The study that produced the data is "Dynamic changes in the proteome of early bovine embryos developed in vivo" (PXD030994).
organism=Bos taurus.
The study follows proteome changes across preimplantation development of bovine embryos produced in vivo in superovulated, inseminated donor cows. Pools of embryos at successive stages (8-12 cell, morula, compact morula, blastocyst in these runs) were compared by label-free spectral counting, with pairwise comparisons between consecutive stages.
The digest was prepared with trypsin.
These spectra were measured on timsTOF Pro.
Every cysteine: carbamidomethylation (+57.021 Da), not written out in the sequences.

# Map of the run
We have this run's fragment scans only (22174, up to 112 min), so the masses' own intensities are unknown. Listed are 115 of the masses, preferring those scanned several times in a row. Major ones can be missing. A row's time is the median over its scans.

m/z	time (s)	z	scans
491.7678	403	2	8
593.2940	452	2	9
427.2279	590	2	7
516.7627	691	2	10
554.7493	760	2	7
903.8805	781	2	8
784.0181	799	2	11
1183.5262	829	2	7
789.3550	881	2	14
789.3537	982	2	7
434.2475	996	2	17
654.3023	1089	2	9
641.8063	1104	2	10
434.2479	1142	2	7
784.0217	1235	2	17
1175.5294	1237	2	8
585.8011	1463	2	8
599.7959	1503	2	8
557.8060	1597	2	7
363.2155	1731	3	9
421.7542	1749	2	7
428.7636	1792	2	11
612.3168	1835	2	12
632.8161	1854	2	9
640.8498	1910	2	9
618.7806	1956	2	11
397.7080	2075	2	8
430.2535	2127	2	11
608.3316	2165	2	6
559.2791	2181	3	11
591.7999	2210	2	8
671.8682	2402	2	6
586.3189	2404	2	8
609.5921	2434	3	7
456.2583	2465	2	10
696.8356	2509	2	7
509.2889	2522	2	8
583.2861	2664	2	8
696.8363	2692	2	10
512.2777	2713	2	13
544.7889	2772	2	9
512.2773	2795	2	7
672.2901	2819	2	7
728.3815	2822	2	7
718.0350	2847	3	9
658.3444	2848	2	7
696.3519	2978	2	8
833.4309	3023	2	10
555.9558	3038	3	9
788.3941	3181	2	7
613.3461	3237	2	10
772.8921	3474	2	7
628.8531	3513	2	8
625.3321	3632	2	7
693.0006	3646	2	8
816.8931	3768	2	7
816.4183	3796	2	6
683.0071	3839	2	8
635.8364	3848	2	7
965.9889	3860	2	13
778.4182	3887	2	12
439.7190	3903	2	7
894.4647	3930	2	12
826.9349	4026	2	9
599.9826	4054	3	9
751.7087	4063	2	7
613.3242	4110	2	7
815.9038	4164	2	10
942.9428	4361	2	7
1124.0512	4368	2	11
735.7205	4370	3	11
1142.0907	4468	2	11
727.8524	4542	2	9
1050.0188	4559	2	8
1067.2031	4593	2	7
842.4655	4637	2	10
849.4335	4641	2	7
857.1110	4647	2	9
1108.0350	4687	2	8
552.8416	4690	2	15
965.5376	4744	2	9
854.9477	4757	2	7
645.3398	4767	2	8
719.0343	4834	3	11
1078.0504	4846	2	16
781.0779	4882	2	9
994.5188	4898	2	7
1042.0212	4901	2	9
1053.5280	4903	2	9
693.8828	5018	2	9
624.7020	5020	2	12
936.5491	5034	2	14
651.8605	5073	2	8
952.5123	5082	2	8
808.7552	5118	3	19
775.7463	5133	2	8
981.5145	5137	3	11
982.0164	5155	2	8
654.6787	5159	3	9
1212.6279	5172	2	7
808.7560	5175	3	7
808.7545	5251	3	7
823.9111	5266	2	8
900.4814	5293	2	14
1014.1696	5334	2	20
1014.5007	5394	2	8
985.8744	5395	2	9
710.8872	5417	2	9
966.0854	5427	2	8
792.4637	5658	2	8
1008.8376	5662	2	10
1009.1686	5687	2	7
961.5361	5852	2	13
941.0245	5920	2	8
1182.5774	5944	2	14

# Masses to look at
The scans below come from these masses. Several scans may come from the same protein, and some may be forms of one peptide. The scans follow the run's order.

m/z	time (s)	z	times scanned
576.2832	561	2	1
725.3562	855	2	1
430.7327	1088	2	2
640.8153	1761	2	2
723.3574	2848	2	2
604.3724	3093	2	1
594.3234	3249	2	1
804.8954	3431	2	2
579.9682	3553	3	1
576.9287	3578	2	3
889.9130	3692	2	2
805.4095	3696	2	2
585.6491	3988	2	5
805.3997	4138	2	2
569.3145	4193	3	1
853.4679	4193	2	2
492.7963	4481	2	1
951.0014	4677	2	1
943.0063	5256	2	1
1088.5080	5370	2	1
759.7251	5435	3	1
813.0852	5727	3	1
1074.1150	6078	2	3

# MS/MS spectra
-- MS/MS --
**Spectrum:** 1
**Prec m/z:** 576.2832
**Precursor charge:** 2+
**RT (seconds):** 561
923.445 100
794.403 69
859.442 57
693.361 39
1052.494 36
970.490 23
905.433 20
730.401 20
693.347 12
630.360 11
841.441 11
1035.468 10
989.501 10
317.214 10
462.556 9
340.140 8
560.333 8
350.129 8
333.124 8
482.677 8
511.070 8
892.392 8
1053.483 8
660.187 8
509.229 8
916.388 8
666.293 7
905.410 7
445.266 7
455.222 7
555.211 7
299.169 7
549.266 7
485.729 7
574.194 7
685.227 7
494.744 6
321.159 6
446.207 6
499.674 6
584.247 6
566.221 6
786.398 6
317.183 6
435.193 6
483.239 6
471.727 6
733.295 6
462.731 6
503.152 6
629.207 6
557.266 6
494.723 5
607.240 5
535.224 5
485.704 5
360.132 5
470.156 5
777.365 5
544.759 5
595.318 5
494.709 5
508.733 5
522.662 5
Candidates, best first:
* VEETTM(ox)QGLK (confidence 0.99)
Fragment matches:
mz,ion
923.445,y8
794.403,y7
859.442,y8-64
693.361,y6
1052.494,y9
905.433,y8-18
730.401,y7-64
1035.468,y9-17
317.214,y3
445.266,y4
299.169,internal-QGL
446.207,internal-M(ox)QGL
777.365,y7-17

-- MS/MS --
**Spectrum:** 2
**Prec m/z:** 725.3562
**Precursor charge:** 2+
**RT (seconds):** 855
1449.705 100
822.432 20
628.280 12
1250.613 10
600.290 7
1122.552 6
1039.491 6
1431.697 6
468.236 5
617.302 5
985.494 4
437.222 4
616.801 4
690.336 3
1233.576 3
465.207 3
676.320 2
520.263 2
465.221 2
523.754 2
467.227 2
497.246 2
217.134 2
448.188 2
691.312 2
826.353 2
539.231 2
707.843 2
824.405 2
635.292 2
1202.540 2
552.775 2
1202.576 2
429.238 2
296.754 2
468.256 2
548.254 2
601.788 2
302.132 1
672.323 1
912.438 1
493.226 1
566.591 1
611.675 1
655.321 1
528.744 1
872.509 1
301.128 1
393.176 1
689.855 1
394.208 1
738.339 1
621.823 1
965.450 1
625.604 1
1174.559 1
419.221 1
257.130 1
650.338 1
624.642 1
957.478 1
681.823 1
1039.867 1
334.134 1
Candidates, best first:
* AQQHYPVSAGYTK (confidence 0.99)
Fragment matches:
mz,ion
1449.705,p
822.432,y8
628.280,b5
1250.613,y11
600.290,a5
1122.552,y10
1039.491,b10
617.302,y11-17^2+
985.494,y9
437.222,a4
616.801,y11-18^2+
1233.576,y11-17
465.221,b4
497.246,internal-HYPV
448.188,b4-17
824.405,b7
552.775,y10-18^2+
601.788,b11^2+
393.176,internal-AGYT
965.450,b9-17

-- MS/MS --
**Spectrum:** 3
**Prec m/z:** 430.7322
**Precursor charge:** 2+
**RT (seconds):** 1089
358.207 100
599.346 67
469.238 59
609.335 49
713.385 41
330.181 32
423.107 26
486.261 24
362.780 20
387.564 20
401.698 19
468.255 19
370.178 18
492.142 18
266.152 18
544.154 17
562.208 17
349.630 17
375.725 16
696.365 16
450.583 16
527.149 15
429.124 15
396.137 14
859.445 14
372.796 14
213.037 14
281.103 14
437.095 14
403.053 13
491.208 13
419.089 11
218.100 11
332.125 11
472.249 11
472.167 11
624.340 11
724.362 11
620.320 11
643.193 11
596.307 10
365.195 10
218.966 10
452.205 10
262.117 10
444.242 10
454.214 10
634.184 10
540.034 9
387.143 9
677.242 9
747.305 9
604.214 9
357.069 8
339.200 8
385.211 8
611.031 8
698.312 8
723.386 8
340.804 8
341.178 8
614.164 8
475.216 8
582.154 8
Candidates, best first:
* FNIQPNK (confidence 0.99)
Fragment matches:
mz,ion
358.207,y3
599.346,y5
469.238,y4-17
713.385,y6
486.261,y4
468.255,y4-18
696.365,y6-17
262.117,b2
339.200,internal-IQP
341.178,y3-17

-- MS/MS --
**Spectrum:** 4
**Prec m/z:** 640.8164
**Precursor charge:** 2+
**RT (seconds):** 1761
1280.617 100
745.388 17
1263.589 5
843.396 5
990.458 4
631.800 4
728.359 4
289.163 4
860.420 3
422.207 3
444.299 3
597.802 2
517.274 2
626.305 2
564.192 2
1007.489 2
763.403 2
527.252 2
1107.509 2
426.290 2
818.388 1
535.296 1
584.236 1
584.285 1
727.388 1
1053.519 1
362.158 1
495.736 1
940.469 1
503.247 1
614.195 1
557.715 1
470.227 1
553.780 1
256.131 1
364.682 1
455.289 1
Candidates, best first:
* SSVFDGEDLRR (confidence 0.99)
Fragment matches:
mz,ion
1280.617,p
745.388,y6
843.396,y7-17
990.458,y8-17
631.800,p-18^2+
728.359,y6-17
860.420,y7
422.207,y7-17^2+
444.299,y3
1007.489,y8
426.290,y3-18
727.388,y6-18
495.736,y8-17^2+
553.780,y9^2+
256.131,b3-18
364.682,y6-17^2+

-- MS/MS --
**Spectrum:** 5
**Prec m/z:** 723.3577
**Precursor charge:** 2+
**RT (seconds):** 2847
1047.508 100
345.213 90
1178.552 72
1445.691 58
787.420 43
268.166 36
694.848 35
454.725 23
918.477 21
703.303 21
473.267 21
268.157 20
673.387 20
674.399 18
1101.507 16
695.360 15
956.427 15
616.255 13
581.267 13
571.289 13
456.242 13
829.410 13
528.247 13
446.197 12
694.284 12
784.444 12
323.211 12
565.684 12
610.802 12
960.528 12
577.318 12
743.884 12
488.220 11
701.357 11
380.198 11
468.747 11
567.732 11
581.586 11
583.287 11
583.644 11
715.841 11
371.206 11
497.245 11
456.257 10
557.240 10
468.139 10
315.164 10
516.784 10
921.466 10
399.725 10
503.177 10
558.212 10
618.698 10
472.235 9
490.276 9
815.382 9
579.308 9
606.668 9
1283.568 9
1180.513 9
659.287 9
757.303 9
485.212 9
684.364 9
Candidates, best first:
* GPIMEMNSIQPTK (confidence 0.99)
Fragment matches:
mz,ion
1047.508,y9
345.213,y3
1178.552,y10
787.420,y7
268.166,b3
694.848,y12^2+
918.477,y8
473.267,y4
673.387,y6
1101.507,b10
956.427,b9-17
581.267,y10-17^2+
456.242,y4-17
528.247,b5
315.164,internal-NSI
659.287,b6

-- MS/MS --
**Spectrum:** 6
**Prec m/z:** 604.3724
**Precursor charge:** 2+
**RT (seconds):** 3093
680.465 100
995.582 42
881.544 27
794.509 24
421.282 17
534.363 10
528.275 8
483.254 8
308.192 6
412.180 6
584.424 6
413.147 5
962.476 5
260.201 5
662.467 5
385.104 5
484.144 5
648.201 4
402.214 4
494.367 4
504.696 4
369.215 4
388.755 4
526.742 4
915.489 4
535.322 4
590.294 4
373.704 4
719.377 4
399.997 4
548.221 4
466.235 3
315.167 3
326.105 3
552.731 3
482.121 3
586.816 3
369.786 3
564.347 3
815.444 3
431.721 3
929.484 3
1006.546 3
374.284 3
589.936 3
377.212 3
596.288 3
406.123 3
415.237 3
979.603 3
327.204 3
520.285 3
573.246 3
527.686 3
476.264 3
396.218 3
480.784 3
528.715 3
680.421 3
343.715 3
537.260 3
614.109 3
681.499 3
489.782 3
Candidates, best first:
* VLNSNPPLIIK (confidence 0.99)
Fragment matches:
mz,ion
680.465,y6
995.582,y9
881.544,y8
794.509,y7
421.282,internal-PPLI
534.363,internal-PPLII
528.275,b5
308.192,internal-PPL
260.201,y2
315.167,internal-LNS
327.204,b3
396.218,b4-18
489.782,y9-17^2+

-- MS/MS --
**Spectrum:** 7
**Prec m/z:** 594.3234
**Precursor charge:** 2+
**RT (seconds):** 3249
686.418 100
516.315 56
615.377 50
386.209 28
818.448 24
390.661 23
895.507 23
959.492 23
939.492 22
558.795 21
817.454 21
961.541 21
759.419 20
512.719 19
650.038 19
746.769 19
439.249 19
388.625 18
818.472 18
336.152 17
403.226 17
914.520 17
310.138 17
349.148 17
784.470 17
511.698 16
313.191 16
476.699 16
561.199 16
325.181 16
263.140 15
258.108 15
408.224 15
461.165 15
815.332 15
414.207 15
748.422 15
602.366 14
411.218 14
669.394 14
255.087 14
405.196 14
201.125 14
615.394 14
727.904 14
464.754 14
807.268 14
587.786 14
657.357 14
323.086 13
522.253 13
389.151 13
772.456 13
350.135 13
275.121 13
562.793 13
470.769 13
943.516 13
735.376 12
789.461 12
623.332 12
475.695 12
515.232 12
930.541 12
Candidates, best first:
* EQLMAVLQAGK (confidence 0.99)
Fragment matches:
mz,ion
686.418,y7
516.315,y5
615.377,y6
386.209,y4-17
817.454,y8
403.226,y4
258.108,b2
669.394,y7-17
930.541,y9

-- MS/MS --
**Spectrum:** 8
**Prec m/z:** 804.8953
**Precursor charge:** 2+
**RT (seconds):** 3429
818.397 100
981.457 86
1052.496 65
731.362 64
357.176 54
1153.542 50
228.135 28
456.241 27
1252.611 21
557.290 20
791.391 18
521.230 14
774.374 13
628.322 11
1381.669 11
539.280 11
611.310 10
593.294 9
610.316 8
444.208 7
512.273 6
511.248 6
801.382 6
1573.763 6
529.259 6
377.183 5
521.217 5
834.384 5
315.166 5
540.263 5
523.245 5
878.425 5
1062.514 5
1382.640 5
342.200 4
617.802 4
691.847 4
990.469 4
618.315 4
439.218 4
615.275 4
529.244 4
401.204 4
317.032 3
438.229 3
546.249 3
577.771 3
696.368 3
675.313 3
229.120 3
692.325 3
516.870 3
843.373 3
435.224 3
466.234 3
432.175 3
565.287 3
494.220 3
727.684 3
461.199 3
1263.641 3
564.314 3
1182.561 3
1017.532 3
Candidates, best first:
* NLEVTAYSPLGSSDR (confidence 0.99)
Fragment matches:
mz,ion
818.397,y8
981.457,y9
1052.496,y10
731.362,y7
357.176,b3
1153.542,y11
228.135,b2
456.241,b4
1252.611,y12
557.290,b5
791.391,b7
521.230,y5
774.374,b7-17
628.322,b6
1381.669,y13
539.280,b5-18
611.310,b6-17
610.316,b6-18
801.382,y8-17
540.263,b5-17
878.425,b8
342.200,internal-LEV
617.802,y12-18^2+
439.218,b4-17
401.204,internal-EVTA
438.229,b4-18
435.224,internal-VTAY

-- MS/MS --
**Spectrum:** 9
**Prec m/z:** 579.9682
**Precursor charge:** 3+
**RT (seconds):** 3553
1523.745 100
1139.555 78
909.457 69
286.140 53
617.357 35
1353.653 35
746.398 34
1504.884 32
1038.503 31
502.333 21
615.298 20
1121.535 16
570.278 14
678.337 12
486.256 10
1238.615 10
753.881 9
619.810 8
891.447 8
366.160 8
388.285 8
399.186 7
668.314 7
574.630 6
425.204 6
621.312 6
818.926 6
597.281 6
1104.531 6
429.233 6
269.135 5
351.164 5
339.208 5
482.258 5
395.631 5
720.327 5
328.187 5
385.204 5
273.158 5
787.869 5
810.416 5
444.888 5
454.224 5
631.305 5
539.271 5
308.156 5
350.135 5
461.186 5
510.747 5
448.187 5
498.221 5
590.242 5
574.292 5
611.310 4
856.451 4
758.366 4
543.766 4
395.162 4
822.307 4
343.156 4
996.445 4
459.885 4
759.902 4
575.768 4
Candidates, best first:
* TIGLDVTEYEDNLKK (confidence 0.99)
Fragment matches:
mz,ion
1523.745,y13
1139.555,y9
909.457,y7
286.140,internal-GLD
617.357,y5
1353.653,y11
746.398,y6
1038.503,y8
502.333,y4
1121.535,b10
570.278,y9^2+
1238.615,y10
619.810,y10^2+
891.447,y7-18
388.285,y3
668.314,y11-18^2+
574.630,p-17^3+ iso1
818.926,y14^2+
429.233,internal-LDVT
482.258,b5-18
385.204,internal-GLDV
787.869,b14-17^2+
810.416,y14-17^2+
510.747,y8-18^2+
574.292,p-17^3+
611.310,y10-17^2+
343.156,internal-DNL

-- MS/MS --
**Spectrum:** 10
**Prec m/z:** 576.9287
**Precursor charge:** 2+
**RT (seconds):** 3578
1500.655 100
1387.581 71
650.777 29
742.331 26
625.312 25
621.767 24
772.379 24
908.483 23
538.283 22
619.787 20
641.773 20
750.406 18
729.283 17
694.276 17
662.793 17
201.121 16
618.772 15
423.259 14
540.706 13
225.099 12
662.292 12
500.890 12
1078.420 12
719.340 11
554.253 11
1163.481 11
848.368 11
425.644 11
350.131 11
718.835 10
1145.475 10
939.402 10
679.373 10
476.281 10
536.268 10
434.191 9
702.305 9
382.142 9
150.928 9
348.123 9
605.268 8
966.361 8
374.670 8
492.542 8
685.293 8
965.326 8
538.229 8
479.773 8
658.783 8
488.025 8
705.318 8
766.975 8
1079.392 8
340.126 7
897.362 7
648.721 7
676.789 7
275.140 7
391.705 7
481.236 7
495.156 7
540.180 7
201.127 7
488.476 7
Candidates, best first: not identified

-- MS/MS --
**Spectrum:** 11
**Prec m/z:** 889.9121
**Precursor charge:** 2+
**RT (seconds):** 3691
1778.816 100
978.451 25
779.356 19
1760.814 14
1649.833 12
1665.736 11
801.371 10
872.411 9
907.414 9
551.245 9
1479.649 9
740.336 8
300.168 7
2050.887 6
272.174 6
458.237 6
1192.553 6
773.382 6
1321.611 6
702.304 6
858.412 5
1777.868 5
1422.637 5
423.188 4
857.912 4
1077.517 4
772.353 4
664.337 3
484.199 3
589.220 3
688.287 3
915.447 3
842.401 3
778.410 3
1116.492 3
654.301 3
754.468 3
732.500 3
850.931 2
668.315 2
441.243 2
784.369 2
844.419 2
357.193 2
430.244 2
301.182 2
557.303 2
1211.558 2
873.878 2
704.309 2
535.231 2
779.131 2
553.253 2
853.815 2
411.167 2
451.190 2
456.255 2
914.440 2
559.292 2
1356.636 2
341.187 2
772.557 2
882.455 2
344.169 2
Candidates, best first:
* LWGTEDVAQDIQEM(ox)K (confidence 0.99)
Fragment matches:
mz,ion
1778.816,p
978.451,y8
779.356,y6
1665.736,y14
801.371,b7
872.411,b8
907.414,y7
551.245,y4
1479.649,y13
740.336,y13^2+
300.168,b2
272.174,a2
458.237,b4
1192.553,y10
773.382,a7
702.304,b6
858.412,p-64^2+ iso1
1422.637,y12
423.188,y3
857.912,p-64^2+
1077.517,y9
664.337,y5
844.419,a8
357.193,b3
430.244,a4
1211.558,b11-17
1356.636,b12

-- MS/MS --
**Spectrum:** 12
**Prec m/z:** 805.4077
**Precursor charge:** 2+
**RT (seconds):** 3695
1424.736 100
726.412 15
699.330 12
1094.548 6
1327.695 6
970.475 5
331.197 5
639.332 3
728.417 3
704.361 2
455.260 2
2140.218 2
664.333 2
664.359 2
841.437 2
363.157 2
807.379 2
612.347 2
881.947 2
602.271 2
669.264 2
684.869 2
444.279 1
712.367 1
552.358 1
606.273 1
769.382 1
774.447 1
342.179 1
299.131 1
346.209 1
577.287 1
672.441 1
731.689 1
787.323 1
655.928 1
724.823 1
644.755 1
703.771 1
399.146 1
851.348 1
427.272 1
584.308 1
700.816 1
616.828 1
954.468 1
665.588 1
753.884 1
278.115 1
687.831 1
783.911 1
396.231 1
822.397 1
Candidates, best first:
* NAPPFLEDPGQLPSK (confidence 0.99)
Fragment matches:
mz,ion
1424.736,y13
726.412,y7
699.330,internal-PPFLED
1327.695,y12
970.475,y9
331.197,y3
704.361,y13-17^2+
455.260,internal-PPFL
841.437,y8
444.279,y4
769.382,b7
342.179,internal-PPF
399.146,internal-EDPG
584.308,internal-PPFLE

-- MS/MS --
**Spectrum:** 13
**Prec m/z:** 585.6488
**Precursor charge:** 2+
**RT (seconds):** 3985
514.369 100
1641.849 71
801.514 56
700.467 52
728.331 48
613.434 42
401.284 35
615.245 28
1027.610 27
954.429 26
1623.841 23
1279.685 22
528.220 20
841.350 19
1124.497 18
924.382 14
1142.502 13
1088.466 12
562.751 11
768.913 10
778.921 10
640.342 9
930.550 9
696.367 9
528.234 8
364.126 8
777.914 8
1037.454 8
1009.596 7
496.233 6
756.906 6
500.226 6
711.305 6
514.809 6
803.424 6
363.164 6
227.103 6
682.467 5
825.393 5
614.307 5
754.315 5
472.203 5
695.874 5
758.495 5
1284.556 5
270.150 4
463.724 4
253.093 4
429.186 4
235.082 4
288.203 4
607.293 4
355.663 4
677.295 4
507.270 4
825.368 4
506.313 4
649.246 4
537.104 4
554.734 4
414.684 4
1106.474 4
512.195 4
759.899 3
Candidates, best first: unassigned

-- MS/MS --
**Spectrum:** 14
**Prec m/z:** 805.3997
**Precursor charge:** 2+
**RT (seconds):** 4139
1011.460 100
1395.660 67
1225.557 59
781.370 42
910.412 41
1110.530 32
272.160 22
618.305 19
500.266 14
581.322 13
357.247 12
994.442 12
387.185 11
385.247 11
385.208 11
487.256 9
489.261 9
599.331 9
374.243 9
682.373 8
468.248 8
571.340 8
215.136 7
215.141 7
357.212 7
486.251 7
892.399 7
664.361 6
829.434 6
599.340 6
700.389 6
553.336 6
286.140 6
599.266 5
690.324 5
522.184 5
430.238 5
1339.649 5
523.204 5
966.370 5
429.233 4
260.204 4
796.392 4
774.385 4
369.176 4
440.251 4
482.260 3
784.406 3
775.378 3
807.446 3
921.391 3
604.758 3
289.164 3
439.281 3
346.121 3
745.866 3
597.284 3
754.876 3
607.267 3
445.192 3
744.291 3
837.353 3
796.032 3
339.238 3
Relative to scan 9, the neutral mass is about 128.10 Da lighter. Shifted by that mass: that scan's y4 to 374.243 (y3 here), y5 to 489.261 (y4 here), y6 to 618.305 (y5 here), y7 to 781.370 (y6 here), y8 to 910.412 (y7 here).
Candidates, best first:
* TIGLDVTEYEDNLK (confidence 0.99)
Fragment matches:
mz,ion
1011.460,y8
1395.660,y12
1225.557,y10
781.370,y6
910.412,y7
1110.530,y9
272.160,b3
618.305,y5
500.266,b5
581.322,b6-18
357.247,a4
994.442,y8-17
385.247,b4
385.208,internal-GLDV
489.261,y4
374.243,y3
682.373,b7-18
571.340,a6
215.141,b2
357.212,y3-17
892.399,y7-18
829.434,b8
599.340,b6
700.389,b7
286.140,internal-GLD
522.184,internal-YEDN
523.204,internal-TEYE
429.233,internal-LDVT
796.392,p-18^2+
482.260,b5-18
745.866,y13-18^2+
754.876,y13^2+
445.192,internal-DVTE

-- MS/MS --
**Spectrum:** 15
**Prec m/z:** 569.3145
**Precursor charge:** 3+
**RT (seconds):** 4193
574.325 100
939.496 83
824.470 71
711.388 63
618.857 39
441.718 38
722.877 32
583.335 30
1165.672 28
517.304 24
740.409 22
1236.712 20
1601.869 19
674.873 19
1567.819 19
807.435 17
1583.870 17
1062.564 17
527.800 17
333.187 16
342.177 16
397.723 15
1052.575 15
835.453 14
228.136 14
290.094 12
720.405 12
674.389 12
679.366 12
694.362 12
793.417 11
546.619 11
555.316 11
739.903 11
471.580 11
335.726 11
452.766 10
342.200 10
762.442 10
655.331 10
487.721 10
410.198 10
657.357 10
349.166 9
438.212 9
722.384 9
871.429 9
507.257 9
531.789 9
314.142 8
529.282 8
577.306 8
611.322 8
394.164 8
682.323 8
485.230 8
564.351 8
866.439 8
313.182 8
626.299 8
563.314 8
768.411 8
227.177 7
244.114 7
Candidates, best first:
* NLNQALLDLHGLASAR (confidence 0.99)
Fragment matches:
mz,ion
574.325,y6
939.496,y9
824.470,y8
711.388,y7
618.857,y12^2+
583.335,y11^2+
1165.672,y11
517.304,y5
1236.712,y12
807.435,y8-17
333.187,y3
342.177,b3
1052.575,y10
228.136,b2
694.362,y7-17
739.903,y14^2+
342.200,internal-LLD
722.384,b14-17^2+
314.142,internal-NQA
563.314,p-18^3+

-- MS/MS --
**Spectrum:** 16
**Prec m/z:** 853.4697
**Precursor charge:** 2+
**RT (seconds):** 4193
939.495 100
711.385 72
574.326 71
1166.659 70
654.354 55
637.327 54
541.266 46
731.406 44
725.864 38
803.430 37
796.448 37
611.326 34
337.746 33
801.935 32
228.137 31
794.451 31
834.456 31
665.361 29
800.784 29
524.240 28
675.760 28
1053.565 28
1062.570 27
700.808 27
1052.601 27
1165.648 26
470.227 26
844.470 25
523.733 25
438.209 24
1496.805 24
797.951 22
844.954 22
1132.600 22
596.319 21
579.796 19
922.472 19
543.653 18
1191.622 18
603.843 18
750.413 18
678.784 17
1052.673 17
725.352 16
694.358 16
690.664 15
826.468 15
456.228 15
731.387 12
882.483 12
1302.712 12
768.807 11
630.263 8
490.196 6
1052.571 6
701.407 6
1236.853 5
The same neutral mass as scan 15, in a different charge state and at about the same time. The peaks in common include that scan's b2, y6, y7, y9, y10 and y11.
Candidates, best first:
* NLNQALLDLHGLASAR (confidence 0.99)
Fragment matches:
mz,ion
939.495,y9
711.385,y7
574.326,y6
654.354,b6
637.327,b6-17
541.266,b5
796.448,y15^2+
228.137,b2
524.240,b5-17
1165.648,y11
470.227,b4
844.470,p-18^2+
844.954,p-17^2+
1132.600,b10
922.472,y9-17
750.413,b7-17
694.358,y7-17
731.387,y14-17^2+
882.483,b8
1302.712,b12
1052.571,y10

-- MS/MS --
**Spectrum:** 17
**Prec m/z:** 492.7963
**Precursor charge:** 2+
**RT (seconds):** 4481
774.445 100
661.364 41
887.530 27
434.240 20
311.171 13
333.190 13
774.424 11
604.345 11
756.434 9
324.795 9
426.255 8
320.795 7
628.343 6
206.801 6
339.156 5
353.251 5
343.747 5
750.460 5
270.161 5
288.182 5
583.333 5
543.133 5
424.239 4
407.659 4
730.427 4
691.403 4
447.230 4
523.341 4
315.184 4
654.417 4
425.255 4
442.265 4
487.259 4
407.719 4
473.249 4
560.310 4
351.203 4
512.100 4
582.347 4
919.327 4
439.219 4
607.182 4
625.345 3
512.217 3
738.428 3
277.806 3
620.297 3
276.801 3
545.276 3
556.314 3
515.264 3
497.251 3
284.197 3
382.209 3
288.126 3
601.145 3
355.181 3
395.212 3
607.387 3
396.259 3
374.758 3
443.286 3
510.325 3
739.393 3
Candidates, best first:
* PLIGLGTWK (confidence 0.50)
* PILGLGTWK (confidence 0.50)
The I/L forms fit the peaks equally well.
Fragment matches for the leading candidate:
mz,ion
774.445,y7
661.364,y6
887.530,y8
434.240,y3
333.190,y2
604.345,y5
756.434,y7-18
473.249,y4-18
284.197,internal-LIG

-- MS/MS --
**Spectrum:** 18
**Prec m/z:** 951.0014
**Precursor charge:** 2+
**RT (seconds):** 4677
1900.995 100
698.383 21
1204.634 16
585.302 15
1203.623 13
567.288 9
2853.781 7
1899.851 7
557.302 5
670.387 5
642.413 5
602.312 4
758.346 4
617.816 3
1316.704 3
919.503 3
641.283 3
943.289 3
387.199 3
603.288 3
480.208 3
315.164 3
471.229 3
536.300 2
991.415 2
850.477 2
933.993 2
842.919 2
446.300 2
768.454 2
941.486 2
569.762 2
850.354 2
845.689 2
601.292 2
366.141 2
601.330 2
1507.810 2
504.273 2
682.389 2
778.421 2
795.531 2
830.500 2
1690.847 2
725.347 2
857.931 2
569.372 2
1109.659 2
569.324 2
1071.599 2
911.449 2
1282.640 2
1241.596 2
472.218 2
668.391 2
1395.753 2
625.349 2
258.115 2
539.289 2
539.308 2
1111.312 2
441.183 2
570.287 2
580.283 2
Candidates, best first:
* LPTSWLPEM(ox)TSPVISVK (confidence 0.90)
Fragment matches:
mz,ion
1900.995,p
698.383,b6
1204.634,y11 iso1
585.302,b5
1203.623,y11
567.288,b5-18
557.302,a5
670.387,a6
642.413,y6
602.312,y11^2+
1316.704,y12
387.199,internal-SWL
446.300,y4
830.500,y8
1690.847,y15
1241.596,b11-18
472.218,internal-PTSW

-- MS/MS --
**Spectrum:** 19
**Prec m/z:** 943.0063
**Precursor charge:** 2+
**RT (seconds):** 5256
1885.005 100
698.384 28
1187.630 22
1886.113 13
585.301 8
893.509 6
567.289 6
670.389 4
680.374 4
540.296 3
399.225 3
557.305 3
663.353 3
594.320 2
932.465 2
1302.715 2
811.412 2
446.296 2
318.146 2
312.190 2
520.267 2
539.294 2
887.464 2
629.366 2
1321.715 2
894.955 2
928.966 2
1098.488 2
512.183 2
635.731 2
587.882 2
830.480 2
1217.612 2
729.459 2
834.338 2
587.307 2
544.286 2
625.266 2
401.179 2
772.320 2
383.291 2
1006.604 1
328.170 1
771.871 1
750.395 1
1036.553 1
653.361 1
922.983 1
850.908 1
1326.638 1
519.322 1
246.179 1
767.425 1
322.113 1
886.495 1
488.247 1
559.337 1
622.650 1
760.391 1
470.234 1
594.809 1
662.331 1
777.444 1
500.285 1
Compared with scan 18, the neutral mass is about 15.99 Da lighter. Recurring here: scan 18's b5, b6 and y4. Moved by the same mass, divided by the ion's charge: scan 18's y11 to 1187.630, y11^2+ to 594.320.
Candidates, best first:
* LPTSWLPEMTSPVISVK (confidence 0.90)
Fragment matches:
mz,ion
1885.005,p
698.384,b6
1187.630,y11
585.301,b5
567.289,b5-18
670.389,a6
680.374,b6-18
399.225,b4
557.305,a5
594.320,y11^2+
446.296,y4
312.190,b3
246.179,y2
488.247,internal-TSWL

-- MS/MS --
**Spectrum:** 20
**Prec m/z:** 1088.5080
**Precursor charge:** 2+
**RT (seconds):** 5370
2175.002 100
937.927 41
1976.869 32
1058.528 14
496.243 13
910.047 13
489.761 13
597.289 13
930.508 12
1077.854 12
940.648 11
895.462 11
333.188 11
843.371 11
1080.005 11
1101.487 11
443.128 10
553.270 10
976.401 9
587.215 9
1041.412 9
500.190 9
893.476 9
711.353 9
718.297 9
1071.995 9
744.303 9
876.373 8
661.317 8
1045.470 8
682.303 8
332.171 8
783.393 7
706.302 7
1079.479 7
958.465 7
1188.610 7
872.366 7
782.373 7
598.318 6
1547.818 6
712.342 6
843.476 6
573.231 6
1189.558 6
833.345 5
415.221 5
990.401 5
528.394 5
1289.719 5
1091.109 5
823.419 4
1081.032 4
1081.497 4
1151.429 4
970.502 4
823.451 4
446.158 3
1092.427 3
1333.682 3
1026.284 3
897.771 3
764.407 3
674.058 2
Candidates, best first:
* SLTPDDDVFQYLANTYASR (confidence 0.99)
Fragment matches:
mz,ion
937.927,y16^2+
1058.528,y9
496.243,y4
597.289,y5
895.462,y8
333.188,y3
843.371,b8
1080.005,p-17^2+
1101.487,b10-17
711.353,y6
744.303,b7
782.373,y7

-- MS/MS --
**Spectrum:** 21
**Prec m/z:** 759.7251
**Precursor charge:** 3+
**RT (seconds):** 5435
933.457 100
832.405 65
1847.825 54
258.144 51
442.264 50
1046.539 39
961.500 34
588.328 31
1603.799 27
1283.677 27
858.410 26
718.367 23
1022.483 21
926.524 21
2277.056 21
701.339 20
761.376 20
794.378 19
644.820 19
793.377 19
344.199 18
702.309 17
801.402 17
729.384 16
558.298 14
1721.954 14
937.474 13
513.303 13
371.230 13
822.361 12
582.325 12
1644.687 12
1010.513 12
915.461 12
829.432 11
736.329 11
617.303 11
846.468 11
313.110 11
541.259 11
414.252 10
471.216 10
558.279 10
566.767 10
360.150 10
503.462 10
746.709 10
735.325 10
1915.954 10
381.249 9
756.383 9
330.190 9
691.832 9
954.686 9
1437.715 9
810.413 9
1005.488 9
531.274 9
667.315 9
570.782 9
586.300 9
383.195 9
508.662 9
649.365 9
Candidates, best first:
* SGILAAESIFNQLTNENLQSK (confidence 0.99)
Fragment matches:
mz,ion
933.457,y8
832.405,y7
258.144,b3
442.264,b5
1046.539,y9
718.367,y6
701.339,y6-17
644.820,y11^2+
344.199,y3-18
729.384,b8
513.303,b6
371.230,b4
1010.513,y18^2+
915.461,y8-18
471.216,internal-NENL
1915.954,b18

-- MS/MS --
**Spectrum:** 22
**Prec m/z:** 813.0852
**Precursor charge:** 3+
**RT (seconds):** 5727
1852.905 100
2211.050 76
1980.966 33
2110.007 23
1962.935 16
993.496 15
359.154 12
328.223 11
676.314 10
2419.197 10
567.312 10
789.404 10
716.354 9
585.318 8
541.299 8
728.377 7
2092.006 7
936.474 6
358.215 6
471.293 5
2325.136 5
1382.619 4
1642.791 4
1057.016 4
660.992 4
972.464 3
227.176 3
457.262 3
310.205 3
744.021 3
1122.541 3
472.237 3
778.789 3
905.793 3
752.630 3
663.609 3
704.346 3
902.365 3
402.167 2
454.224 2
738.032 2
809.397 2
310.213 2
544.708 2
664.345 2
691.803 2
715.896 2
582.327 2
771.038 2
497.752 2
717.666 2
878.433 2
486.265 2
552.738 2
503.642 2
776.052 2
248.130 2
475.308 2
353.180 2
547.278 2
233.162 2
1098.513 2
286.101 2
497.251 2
Candidates, best first:
* LLTEQPLFIEMEGFLEEDRK (confidence 0.99)
Fragment matches:
mz,ion
1852.905,y15
2211.050,y18
1980.966,y16
2110.007,y17
1962.935,y16-18
993.496,y8
359.154,internal-TEQ
328.223,b3
676.314,y5
567.312,b5-18
789.404,y6
585.318,b5
2092.006,y17-18
936.474,y7
471.293,internal-PLFI
1382.619,y11
1642.791,y13
227.176,b2
457.262,b4
1122.541,y9
472.237,internal-LTEQ
310.213,b3-18
691.803,y11^2+
497.752,y8^2+ iso1
878.433,y14^2+
547.278,y4
497.251,y8^2+

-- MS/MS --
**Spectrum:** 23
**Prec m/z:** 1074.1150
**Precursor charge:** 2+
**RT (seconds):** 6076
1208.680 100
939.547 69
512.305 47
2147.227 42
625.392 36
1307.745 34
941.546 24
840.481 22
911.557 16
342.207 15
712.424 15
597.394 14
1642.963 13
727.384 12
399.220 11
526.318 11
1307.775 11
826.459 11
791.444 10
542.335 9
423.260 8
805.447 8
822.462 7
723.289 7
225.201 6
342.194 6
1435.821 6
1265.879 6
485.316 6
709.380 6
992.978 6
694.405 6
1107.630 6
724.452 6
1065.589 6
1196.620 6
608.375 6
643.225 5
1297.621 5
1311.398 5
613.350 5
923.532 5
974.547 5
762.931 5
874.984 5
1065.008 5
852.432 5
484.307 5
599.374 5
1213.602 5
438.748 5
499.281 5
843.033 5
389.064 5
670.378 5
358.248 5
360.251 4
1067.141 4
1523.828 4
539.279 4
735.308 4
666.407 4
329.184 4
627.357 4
Candidates, best first:
* ALVDILSQVPEAALQEILPK (confidence 0.90)
Fragment matches:
mz,ion
1208.680,y11
939.547,b9
512.305,b5
2147.227,p
625.392,b6
840.481,b8
911.557,y8
712.424,b7
597.394,a6
399.220,b4
822.462,b8-18
1435.821,y13
694.405,b7-18
1065.589,p-17^2+
923.532,y17-18^2+
599.374,y5
329.184,internal-LSQ

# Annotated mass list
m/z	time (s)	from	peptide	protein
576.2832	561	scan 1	VEETTM(ox)QGLK	ACADVL
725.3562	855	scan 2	AQQHYPVSAGYTK	LPL
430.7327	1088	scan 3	FNIQPNK	CYB5R1
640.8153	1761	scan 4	SSVFDGEDLRR	NACHT domain-containing protein (G3N2C1)
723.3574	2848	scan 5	GPIMEMNSIQPTK	SLC2A3
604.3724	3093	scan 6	VLNSNPPLIIK	NDC1
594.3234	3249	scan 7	EQLMAVLQAGK	MYBBP1A
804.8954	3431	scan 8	NLEVTAYSPLGSSDR	AKR1A1
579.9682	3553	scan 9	TIGLDVTEYEDNLKK	ETFDH
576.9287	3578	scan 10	unlabelled	-
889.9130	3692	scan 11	LWGTEDVAQDIQEM(ox)K	SLC2A3
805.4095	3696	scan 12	NAPPFLEDPGQLPSK	TIMM17B
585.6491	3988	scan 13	unlabelled	-
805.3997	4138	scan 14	TIGLDVTEYEDNLK	ETFDH
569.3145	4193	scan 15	NLNQALLDLHGLASAR	FTL
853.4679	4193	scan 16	NLNQALLDLHGLASAR	FTL
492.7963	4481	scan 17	PLIGLGTWK (I or L uncertain)	AKR1A1 (or a close relative)
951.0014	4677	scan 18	LPTSWLPEM(ox)TSPVISVK	CXADR
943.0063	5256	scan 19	LPTSWLPEMTSPVISVK	CXADR
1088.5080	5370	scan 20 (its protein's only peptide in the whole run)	SLTPDDDVFQYLANTYASR	CPM (rests on one peptide)
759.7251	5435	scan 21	SGILAAESIFNQLTNENLQSK	ETFDH
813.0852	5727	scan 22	LLTEQPLFIEMEGFLEEDRK	NACHT domain-containing protein (G3N2C1)
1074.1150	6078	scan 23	ALVDILSQVPEAALQEILPK	MYBBP1A

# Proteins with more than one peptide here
- Scans 4 and 22: 2 peptides of NACHT domain-containing protein (LOC100301263, G3N2C1). These scans cover residues 212-231 and 334-344 of its 937 residues.
- Scans 5 and 11: 2 peptides of Solute carrier family 2, facilitated glucose transporter member 3 (SLC2A3, P58352). These scans cover residues 229-243 and 478-490 of its 494 residues.
- Scans 7 and 23: 2 peptides of MYB binding protein 1a (MYBBP1A, E1BKX3). These scans cover residues 184-203 and 765-775 of its 1353 residues.
- Scans 8 and 17: 2 peptides of Aldo-keto reductase family 1 member A1 (AKR1A1, Q3ZCJ2). These scans cover residues 15-23 and 204-218 of its 325 residues. 1 of the peptides could also come from a close relative.
- Scans 9, 14 and 21: 3 peptides of Electron transfer flavoprotein-ubiquinone oxidoreductase, mitochondrial (ETFDH, Q2KIG0). These scans cover residues 406-441 of its 617 residues.